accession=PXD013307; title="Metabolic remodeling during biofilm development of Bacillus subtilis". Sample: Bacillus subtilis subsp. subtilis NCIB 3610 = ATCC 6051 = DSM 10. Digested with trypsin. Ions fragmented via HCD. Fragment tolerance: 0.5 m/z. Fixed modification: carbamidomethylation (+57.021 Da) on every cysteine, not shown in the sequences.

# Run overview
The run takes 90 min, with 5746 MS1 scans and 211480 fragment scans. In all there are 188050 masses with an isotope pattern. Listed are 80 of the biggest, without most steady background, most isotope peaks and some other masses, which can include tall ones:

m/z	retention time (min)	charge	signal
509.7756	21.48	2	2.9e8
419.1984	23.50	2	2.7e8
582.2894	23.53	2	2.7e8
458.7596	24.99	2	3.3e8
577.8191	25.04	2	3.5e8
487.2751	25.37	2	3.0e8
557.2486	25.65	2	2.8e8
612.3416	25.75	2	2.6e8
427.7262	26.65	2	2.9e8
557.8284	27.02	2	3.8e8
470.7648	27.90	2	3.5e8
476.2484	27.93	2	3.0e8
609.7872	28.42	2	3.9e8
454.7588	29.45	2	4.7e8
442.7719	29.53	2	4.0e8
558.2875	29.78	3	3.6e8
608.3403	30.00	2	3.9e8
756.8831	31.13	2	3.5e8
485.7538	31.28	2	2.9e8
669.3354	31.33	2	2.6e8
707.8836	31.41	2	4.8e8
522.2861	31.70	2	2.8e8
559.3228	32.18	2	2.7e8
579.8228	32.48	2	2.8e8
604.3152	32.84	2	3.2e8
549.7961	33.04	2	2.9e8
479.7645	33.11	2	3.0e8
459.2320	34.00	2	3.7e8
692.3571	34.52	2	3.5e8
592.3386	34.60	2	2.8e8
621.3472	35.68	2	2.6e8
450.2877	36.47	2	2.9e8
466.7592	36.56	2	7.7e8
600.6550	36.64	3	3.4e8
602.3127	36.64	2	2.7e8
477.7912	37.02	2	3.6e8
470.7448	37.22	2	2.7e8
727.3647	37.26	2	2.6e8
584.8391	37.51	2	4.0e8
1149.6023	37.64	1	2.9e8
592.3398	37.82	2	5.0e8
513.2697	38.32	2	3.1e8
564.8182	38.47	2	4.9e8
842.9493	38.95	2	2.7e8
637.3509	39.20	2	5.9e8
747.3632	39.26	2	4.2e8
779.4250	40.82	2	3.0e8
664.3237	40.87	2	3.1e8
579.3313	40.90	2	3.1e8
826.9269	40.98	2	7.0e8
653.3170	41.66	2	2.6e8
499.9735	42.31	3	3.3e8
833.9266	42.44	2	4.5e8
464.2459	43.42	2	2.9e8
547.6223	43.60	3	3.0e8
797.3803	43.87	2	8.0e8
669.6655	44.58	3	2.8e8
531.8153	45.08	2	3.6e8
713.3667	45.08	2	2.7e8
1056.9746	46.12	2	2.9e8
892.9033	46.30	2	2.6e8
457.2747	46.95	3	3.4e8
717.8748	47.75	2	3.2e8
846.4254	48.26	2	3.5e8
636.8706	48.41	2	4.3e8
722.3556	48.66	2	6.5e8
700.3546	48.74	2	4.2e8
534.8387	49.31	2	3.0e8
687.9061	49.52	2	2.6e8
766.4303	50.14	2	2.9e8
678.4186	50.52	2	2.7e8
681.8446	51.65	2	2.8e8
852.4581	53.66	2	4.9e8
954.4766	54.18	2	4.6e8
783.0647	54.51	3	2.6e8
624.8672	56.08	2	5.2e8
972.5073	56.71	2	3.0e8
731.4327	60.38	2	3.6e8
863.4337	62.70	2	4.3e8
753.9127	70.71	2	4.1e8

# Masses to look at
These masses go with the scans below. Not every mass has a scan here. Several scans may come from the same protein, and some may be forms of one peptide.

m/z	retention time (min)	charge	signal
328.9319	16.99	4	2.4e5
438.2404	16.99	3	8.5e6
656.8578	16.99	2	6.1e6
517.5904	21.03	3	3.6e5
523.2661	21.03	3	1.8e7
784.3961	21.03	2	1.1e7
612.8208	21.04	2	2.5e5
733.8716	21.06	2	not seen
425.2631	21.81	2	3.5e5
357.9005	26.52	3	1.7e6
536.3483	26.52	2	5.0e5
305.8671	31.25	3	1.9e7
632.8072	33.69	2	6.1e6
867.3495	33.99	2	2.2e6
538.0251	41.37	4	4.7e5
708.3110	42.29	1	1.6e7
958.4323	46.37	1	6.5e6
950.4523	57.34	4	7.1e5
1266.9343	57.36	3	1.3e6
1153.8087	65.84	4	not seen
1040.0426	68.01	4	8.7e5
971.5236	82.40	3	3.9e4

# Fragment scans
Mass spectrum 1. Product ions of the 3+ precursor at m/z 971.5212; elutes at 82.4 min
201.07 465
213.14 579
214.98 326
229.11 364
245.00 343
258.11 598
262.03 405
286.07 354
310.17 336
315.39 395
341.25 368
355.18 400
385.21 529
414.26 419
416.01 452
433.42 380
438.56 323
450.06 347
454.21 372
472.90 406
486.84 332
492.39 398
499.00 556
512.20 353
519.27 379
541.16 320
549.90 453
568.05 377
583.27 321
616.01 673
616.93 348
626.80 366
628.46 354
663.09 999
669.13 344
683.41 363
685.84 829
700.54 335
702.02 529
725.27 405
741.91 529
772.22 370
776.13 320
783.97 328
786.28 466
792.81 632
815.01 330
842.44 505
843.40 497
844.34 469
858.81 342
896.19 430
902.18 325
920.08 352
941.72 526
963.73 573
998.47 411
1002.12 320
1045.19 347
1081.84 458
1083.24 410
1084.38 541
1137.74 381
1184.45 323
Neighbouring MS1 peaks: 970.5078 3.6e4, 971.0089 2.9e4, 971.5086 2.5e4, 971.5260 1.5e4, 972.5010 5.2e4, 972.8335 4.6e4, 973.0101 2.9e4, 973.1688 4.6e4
Top hit: none found

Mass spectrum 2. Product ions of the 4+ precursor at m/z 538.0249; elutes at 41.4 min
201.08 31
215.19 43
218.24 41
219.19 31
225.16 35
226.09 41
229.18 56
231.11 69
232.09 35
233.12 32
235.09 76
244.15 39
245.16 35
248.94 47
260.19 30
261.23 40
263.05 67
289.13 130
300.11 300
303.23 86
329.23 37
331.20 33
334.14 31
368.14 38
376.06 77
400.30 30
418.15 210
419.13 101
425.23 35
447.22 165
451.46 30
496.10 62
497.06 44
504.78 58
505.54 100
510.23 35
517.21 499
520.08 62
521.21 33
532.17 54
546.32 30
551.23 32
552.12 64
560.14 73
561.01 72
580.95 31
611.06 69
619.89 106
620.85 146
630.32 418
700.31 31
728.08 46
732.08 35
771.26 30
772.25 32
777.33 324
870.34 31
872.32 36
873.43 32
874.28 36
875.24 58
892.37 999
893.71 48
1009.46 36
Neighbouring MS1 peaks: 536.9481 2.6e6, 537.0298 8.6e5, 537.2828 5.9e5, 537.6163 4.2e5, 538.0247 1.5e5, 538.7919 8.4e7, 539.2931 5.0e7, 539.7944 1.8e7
Top hit: LSQLDENEVLHAYFADKR via the M+1 peak (confidence 98%)
From: Stage IV sporulation protein FB (spoIVFB, P26937)
Assignments:
mz,ion
201.08,b2
303.23,y2
329.23,b3
418.15,y3
732.08,y12++
870.34,y7

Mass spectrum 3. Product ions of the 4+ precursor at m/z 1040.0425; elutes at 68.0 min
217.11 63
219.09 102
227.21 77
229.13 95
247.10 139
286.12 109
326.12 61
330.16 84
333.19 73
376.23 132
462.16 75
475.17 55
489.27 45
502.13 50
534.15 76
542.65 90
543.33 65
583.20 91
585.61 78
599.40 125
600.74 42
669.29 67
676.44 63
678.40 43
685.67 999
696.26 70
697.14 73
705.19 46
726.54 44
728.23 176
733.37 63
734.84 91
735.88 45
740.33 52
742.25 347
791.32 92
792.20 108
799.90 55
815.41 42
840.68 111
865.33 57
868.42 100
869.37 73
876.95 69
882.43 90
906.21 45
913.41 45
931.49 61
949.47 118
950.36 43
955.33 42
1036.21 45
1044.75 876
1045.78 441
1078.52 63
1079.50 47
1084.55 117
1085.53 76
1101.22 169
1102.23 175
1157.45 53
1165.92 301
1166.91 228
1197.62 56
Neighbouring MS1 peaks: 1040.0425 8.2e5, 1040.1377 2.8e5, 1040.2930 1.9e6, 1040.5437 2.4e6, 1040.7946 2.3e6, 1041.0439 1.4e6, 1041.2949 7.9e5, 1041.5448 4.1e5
Top hit: IGITHFAQSELGDIVFVELPEVGAEIKADEPFGSVESVK (confidence 99%)
From: Glycine cleavage system H protein (gcvH, O32174)
Assignments:
mz,ion
229.13,y2-NH3
333.19,y3
462.16,y4
542.65,b10++
599.40,b11++
669.29,b6
685.67,b13++
740.33,b7
742.25,b14++
791.32,b15++
868.42,b8
882.43,y17++
949.47,y9
950.36,y9 isotope
955.33,b9
1044.75,y20++
1078.52,y10
1079.50,y10 isotope
1084.55,b10
1085.53,b10 isotope
1101.22,y21++
1165.92,y22++
1197.62,b11

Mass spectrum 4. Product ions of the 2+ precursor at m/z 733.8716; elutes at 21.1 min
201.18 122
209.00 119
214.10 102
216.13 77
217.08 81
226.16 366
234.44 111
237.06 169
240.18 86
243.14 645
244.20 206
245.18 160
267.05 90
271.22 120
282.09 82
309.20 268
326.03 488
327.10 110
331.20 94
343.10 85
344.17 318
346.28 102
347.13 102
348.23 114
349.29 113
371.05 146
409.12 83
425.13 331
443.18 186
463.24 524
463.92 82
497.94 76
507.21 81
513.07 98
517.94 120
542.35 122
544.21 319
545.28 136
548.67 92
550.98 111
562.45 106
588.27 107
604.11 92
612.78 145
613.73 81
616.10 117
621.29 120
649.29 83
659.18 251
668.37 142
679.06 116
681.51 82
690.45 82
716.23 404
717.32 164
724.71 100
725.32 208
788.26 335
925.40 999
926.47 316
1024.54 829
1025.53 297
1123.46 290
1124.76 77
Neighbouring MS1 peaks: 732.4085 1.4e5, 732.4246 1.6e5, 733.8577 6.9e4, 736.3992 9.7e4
Top hit: NQTVVHEDNAAIR (confidence 99%)
From: Large ribosomal subunit protein uL30 (rpmD, P19947)
Assignments:
mz,ion
226.16,b2-NH3
243.14,b2
271.22,y2-NH3
326.03,b3-H2O
344.17,b3
425.13,b4-H2O
443.18,b4
463.24,y8++
542.35,b5
544.21,y5
545.28,y5 isotope
562.45,y10++
612.78,y11++
659.18,y6
724.71,precursor-H2O++
788.26,y7
925.40,y8
926.47,y8 isotope
1024.54,y9
1025.53,y9 isotope
1123.46,y10

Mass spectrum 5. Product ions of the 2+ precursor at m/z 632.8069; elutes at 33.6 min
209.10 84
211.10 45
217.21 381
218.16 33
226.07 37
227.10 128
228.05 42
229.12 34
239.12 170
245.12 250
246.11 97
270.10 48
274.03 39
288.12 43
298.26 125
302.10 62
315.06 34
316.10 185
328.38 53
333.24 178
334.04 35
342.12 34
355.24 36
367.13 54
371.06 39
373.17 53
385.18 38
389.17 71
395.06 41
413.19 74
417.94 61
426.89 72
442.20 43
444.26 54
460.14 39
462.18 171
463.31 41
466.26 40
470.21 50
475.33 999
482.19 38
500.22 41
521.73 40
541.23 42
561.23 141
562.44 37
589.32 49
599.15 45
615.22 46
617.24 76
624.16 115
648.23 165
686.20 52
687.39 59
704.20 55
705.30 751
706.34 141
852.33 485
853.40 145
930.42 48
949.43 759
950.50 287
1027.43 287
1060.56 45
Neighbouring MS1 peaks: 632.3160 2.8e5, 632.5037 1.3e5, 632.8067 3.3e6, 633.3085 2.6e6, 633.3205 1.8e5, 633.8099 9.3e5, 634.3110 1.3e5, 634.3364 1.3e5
Relative to scan 3, the neutral mass is about 2892.54 Da lighter. Recurring here: scan 3's y3, y4 and y9.
Top hit: ADEPFGSVESVK (confidence 99%)
From: Glycine cleavage system H protein (gcvH, O32174)
Assignments:
mz,ion
246.11,y2
288.12,a3
316.10,b3 or y3-NH3
333.24,y3
385.18,a4
395.06,b4-H2O
413.19,b4
444.26,y4-H2O
462.18,y4
463.31,y4 isotope
475.33,y9++
561.23,y5
599.15,b6-H2O
617.24,b6
648.23,y6
686.20,b7-H2O
687.39,y7-H2O
704.20,b7
705.30,y7
706.34,y7 isotope
852.33,y8
853.40,y8 isotope
949.43,y9
950.50,y9 isotope
1060.56,y10-H2O

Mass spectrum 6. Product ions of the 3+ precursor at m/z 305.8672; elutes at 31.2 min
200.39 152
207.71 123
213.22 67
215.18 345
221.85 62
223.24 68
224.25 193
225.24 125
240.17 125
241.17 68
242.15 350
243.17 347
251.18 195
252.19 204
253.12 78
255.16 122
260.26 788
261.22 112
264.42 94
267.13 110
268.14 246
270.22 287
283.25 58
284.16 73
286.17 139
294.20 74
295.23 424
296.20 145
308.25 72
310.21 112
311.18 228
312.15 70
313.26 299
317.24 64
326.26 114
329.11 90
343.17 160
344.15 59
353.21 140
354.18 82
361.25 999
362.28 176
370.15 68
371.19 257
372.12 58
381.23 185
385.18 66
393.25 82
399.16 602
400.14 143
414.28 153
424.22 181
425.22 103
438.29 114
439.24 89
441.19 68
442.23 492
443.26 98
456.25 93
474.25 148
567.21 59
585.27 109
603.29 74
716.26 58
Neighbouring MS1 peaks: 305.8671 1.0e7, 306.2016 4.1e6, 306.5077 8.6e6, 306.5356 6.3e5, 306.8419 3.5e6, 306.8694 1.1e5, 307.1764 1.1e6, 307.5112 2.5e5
Top hit: AKLEITLK (confidence 65%) / IKEALTIK (confidence 30%)
From: Large ribosomal subunit protein uL30 (rpmD, P19947), if the peptide is right
Assignments (top candidate):
mz,ion
221.85,b4++
242.15,y2-H2O
260.26,y2
295.23,b3-H2O
313.26,b3
361.25,y3
362.28,y3 isotope
385.18,b7++
442.23,b4
443.26,b4 isotope
474.25,y4
603.29,y5

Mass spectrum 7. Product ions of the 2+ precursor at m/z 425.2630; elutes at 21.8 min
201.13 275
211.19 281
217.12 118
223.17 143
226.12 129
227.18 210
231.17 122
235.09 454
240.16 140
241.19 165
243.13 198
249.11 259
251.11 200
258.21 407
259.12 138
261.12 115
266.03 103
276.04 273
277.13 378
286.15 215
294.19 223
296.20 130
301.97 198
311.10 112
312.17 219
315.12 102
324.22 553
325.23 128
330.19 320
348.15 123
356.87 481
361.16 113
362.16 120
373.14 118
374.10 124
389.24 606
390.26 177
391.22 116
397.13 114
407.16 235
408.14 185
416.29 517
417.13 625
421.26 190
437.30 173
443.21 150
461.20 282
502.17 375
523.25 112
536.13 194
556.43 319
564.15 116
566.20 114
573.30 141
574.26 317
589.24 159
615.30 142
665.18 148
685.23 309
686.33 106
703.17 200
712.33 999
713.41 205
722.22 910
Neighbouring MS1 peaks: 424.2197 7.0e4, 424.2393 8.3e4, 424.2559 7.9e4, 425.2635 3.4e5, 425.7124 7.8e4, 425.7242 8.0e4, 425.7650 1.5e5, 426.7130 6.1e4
Top hit: HPIIIEK (confidence 99%)
From: Stage IV sporulation protein FB (spoIVFB, P26937)
Assignments:
mz,ion
235.09,b2
276.04,y2
330.19,b3-H2O
348.15,b3
356.87,y6++
389.24,y3
390.26,y3 isotope
416.29,precursor-H2O++
443.21,b4-H2O
461.20,b4
502.17,y4
574.26,b5
615.30,y5
712.33,y6
713.41,y6 isotope

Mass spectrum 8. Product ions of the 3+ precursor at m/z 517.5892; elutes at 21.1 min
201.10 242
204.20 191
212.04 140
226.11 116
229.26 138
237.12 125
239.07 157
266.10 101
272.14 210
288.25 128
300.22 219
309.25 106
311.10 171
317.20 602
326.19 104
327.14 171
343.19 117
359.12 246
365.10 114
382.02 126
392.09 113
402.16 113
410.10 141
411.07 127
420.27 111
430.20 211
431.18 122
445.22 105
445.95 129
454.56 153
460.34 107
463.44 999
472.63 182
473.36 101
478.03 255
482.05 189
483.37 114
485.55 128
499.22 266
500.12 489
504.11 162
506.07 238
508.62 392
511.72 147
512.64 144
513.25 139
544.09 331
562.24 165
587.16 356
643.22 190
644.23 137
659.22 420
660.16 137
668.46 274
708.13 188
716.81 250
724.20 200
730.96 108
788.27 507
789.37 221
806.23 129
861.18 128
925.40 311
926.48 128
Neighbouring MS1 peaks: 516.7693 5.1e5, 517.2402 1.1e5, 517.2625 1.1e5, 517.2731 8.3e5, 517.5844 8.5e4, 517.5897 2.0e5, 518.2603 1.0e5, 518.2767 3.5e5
Relative to scan 4, the neutral mass is about 84.02 Da heavier. Recurring here: that scan's y5, y6, y7, y8, y8++ and y10++.
Top hit: TNQ(-nh3)TVVHEDNAAIR (confidence 60%) / TN(-nh3)QTVVHEDNAAIR (confidence 15%)
From: Large ribosomal subunit protein uL30 (rpmD, P19947), if the peptide is right
Assignments (top candidate):
mz,ion
359.12,y3
382.02,b7++
410.10,b4-H2O
430.20,y4
463.44,y8++
511.72,precursor-H2O+++
544.09,y5
562.24,y10++
659.22,y6
660.16,y6 isotope
668.46,y12++
788.27,y7
789.37,y7 isotope
925.40,y8
926.48,y8 isotope

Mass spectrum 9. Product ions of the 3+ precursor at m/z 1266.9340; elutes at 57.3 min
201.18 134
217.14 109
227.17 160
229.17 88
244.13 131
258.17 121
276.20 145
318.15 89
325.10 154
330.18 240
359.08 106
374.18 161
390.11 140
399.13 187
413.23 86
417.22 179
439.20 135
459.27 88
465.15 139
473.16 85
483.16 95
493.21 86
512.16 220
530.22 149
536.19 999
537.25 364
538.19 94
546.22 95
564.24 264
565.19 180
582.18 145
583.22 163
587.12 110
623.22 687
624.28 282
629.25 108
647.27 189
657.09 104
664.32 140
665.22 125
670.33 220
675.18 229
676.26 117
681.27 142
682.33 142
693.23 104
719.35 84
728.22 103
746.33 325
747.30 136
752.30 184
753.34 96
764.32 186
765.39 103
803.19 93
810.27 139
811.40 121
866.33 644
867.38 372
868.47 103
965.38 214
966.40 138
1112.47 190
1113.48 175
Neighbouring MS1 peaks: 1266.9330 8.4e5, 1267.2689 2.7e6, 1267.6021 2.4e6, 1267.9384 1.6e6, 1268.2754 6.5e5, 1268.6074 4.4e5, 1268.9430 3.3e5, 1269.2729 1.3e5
Top hit: TVSELYAPINGTVVEVNEDLDDSPEFVNESPYEK (confidence 90%)
From: Glycine cleavage system H protein (gcvH, O32174)
Assignments:
mz,ion
201.18,b2
276.20,y2
399.13,b4-H2O
417.22,b4
439.20,y3
483.16,y8++
530.22,b5
536.19,y4
537.25,y4 isotope
623.22,y5
624.28,y5 isotope
693.23,b6
746.33,b7-H2O
747.30,b7-H2O isotope
752.30,y6
753.34,y6 isotope
764.32,b7
765.39,b7 isotope
866.33,y7
867.38,y7 isotope
965.38,y8
966.40,y8 isotope
1112.47,y9

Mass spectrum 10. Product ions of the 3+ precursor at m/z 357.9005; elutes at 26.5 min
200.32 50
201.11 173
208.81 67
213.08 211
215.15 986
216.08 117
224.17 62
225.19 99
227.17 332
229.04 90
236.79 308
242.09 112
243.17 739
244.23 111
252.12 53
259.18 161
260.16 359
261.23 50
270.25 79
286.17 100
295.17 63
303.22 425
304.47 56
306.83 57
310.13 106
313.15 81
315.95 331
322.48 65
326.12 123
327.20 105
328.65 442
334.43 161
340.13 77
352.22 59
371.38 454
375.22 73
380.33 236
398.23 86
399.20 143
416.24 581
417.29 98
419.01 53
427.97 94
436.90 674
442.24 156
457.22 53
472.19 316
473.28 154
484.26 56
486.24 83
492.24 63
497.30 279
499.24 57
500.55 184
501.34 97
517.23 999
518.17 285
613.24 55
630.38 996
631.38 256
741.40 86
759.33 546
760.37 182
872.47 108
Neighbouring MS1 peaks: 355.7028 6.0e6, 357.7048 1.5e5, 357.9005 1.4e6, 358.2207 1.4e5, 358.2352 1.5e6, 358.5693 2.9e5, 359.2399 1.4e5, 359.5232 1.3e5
Top hit: AKLEITLKR (confidence 99%)
From: Large ribosomal subunit protein uL30 (rpmD, P19947)
Assignments:
mz,ion
208.81,y3++
259.18,y4++
295.17,b3-H2O
303.22,y2
306.83,y5-H2O++
313.15,b3
315.95,y5++
328.65,b6++
334.43,y8+++
380.33,y6++
398.23,y3-H2O
399.20,y3-NH3
416.24,y3
417.29,y3 isotope
436.90,y7++
442.24,b4
499.24,y4-H2O
517.23,y4
518.17,y4 isotope
630.38,y5
631.38,y5 isotope
759.33,y6
760.37,y6 isotope
872.47,y7

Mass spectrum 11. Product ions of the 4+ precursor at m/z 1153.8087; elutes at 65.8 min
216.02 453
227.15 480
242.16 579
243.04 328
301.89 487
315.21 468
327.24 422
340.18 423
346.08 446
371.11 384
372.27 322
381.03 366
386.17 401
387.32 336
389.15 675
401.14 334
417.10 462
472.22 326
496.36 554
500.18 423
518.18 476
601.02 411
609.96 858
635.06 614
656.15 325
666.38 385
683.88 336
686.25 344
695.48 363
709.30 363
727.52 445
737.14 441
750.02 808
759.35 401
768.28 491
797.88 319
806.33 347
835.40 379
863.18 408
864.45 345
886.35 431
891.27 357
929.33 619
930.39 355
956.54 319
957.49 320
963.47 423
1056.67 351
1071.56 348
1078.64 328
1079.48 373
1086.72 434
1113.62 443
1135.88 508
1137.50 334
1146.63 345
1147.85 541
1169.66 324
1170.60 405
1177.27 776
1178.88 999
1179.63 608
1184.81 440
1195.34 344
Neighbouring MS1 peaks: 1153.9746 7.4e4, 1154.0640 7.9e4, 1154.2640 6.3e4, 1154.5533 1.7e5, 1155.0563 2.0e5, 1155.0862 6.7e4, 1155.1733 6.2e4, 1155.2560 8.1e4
Top hit: unidentified

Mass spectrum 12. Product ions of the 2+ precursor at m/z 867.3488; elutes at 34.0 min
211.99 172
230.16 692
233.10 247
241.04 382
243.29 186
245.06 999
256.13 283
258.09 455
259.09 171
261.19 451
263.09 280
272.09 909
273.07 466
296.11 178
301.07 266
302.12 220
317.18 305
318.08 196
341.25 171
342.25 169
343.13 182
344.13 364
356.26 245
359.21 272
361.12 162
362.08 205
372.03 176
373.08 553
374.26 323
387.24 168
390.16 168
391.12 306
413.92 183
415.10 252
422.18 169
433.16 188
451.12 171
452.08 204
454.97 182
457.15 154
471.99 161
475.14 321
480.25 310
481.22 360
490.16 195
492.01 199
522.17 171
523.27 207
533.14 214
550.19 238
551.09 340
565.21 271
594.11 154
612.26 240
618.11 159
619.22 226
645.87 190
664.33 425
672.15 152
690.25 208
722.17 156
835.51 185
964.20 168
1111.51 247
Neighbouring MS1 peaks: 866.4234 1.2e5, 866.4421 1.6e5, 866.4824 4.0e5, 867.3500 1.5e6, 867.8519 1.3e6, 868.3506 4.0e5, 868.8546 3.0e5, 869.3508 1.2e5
Top hit: LM(ox)TAEQYEEMTQED (confidence 99%)
From: Glycine cleavage system H protein (gcvH, O32174)
Assignments:
mz,ion
233.10,a2
243.29,b2-H2O
261.19,b2
263.09,y2
344.13,b3-H2O
362.08,b3
391.12,y3
415.10,b4-H2O
433.16,b4
690.25,b6
835.51,b7-H2O
1111.51,b9

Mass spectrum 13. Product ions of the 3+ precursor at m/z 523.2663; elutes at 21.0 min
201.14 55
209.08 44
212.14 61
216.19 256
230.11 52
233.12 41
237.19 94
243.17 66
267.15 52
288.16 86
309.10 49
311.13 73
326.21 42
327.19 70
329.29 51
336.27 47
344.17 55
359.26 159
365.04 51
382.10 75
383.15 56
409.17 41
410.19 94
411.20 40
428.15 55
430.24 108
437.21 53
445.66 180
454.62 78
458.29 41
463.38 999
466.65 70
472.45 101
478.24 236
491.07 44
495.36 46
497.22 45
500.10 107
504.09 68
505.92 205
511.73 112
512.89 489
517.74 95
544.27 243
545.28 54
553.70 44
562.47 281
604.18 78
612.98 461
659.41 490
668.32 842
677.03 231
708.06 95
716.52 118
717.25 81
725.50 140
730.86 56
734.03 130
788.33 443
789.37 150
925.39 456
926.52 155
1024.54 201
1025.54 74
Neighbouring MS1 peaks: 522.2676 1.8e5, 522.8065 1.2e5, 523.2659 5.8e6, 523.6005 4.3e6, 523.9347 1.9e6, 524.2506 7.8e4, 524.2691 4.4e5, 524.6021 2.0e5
Compared with scan 4, this peptide measures about 101.05 Da heavier. Recurring here: scan 4's y6, y7, y8, y8++, y10++ and y11++. Shifted by that mass: that scan's b2 to 344.17 (b3 here).
Top hit: TNQTVVHEDNAAIR (confidence 99%)
From: Large ribosomal subunit protein uL30 (rpmD, P19947)
Assignments:
mz,ion
216.19,b2
288.16,y2
326.21,b3-H2O
327.19,b3-NH3
344.17,b3
359.26,y3
428.15,b4-NH3
430.24,y4
463.38,y8++
512.89,y9++ or b9++
544.27,y5 or b5
562.47,y10++
612.98,y11++
659.41,y6
677.03,y12++
734.03,y13++
788.33,y7
789.37,y7 isotope
925.39,y8
926.52,y8 isotope
1024.54,y9 or b9

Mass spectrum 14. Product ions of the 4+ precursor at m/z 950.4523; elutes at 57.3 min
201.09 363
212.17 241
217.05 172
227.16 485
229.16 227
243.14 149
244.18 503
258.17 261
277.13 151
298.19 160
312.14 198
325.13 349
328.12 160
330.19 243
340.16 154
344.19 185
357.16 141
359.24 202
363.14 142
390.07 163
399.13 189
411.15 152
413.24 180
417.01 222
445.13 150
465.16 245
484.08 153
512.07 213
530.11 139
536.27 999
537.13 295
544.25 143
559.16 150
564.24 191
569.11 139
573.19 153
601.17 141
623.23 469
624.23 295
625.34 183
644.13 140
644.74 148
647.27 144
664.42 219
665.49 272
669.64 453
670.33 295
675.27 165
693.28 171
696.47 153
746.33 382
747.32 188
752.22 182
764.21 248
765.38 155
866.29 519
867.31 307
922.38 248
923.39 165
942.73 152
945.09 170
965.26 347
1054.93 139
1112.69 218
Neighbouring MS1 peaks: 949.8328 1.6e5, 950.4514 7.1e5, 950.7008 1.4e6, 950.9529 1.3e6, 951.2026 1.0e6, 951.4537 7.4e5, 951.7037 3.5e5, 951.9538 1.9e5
The same neutral mass as scan 9, in a different charge state and at about the same time. The peaks in common include scan 9's b5, b6, b7, y4, y5, y6, y7 and y8.
Top hit: TVSELYAPINGTVVEVNEDLDDSPEFVNESPYEK (confidence 90%)
From: Glycine cleavage system H protein (gcvH, O32174)
Assignments:
mz,ion
201.09,b2
312.14,y5++
399.13,b4-H2O
417.01,b4
530.11,b5
536.27,y4
537.13,y4 isotope
623.23,y5
669.64,y11++
675.27,b6-H2O
693.28,b6
746.33,b7-H2O
747.32,b7-H2O isotope
752.22,y6
764.21,b7
765.38,b7 isotope
866.29,y7
867.31,y7 isotope
965.26,y8

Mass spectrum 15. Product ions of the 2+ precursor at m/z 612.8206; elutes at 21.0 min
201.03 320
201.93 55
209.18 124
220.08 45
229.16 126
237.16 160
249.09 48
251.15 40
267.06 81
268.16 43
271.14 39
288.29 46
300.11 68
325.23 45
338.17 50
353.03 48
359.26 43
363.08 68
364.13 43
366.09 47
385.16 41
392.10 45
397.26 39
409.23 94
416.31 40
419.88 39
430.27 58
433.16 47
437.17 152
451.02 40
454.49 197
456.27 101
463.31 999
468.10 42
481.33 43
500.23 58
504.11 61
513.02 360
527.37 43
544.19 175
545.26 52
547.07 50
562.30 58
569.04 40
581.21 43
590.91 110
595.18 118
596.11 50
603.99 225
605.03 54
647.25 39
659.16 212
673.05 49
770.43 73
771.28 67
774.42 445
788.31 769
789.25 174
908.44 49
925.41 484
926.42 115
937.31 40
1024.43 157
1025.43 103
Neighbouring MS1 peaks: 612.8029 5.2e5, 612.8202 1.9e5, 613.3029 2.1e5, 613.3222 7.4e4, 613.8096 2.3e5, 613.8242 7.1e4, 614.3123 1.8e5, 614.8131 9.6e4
Compared with scan 4, the neutral mass is about 242.10 Da lighter. The peaks in common include scan 4's y5, y6, y7, y8, y8++, y9 and y10++. Moved by the same mass: scan 4's b4 to 201.03 (b2 here), b5 to 300.11 (b3 here).
Top hit: TVVHEDNAAIR (confidence 99%)
From: Large ribosomal subunit protein uL30 (rpmD, P19947)
Assignments:
mz,ion
201.03,b2
271.14,y2-NH3
300.11,b3
359.26,y3
409.23,a4
430.27,y4
437.17,b4
463.31,y8++
513.02,y9++
544.19,y5
545.26,y5 isotope
562.30,y10++
603.99,precursor-H2O++
659.16,y6
788.31,y7
789.25,y7 isotope
908.44,y8-NH3
925.41,y8
926.42,y8 isotope
937.31,b9
1024.43,y9
1025.43,y9 isotope

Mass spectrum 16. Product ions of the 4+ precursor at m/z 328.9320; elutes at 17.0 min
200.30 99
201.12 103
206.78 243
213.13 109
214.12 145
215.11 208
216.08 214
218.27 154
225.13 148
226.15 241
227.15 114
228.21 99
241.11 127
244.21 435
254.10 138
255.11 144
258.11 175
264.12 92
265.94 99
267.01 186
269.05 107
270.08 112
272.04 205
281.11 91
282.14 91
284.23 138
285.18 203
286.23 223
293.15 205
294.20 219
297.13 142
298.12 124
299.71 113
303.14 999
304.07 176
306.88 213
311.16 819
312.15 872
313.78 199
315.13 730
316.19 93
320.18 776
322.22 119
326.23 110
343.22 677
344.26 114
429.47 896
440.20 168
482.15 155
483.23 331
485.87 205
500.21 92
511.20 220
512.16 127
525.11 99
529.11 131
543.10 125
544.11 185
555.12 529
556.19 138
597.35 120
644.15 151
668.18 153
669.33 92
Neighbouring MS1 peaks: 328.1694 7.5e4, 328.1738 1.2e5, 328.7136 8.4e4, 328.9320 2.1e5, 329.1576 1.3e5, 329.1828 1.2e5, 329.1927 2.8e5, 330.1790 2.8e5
Top hit: RSVIGRPEDQR (confidence 90%)
From: Large ribosomal subunit protein uL30 (rpmD, P19947)
Assignments:
mz,ion
244.21,b2
303.14,y2
315.13,a3
343.22,b3
429.47,y7++
485.87,y8++

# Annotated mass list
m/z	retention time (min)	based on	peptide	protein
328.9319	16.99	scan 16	RSVIGRPEDQR	rpmD
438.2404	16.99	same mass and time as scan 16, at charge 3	RSVIGRPEDQR	rpmD
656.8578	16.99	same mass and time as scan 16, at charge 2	RSVIGRPEDQR	rpmD
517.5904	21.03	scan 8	TNQ(-nh3)TVVHEDNAAIR (uncertain)	rpmD, if the peptide is right
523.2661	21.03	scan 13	TNQTVVHEDNAAIR	rpmD
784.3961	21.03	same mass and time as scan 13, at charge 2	TNQTVVHEDNAAIR	rpmD
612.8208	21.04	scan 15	TVVHEDNAAIR	rpmD
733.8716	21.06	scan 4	NQTVVHEDNAAIR	rpmD
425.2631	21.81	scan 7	HPIIIEK	spoIVFB
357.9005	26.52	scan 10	AKLEITLKR	rpmD
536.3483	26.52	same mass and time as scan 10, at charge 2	AKLEITLKR	rpmD
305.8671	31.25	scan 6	AKLEITLK (uncertain)	rpmD, if the peptide is right
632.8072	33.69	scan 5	ADEPFGSVESVK	gcvH
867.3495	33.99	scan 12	LM(ox)TAEQYEEMTQED	gcvH
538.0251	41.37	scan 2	LSQLDENEVLHAYFADKR via the M+1 peak	spoIVFB
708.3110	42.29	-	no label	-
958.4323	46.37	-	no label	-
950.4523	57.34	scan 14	TVSELYAPINGTVVEVNEDLDDSPEFVNESPYEK	gcvH
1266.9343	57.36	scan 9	TVSELYAPINGTVVEVNEDLDDSPEFVNESPYEK	gcvH
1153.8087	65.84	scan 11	no label	-
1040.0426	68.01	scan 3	IGITHFAQSELGDIVFVELPEVGAEIKADEPFGSVESVK	gcvH
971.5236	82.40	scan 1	no label	-

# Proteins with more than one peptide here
- Scans 2 and 7: 2 peptides of Stage IV sporulation protein FB (spoIVFB, P26937). These scans cover residues 248-254 and 259-276 of its 288 residues.
- Scans 3, 5, 9, 12 and 14: 4 peptides of Glycine cleavage system H protein (gcvH, O32174). These scans cover residues 25-97 and 114-127 of its 127 residues.
- Scans 4, 10, 13, 15 and 16: 5 peptides of Large ribosomal subunit protein uL30 (rpmD, P19947). These scans cover residues 2-20 and 31-44 of its 59 residues. Scans 6 and 8 may belong here too.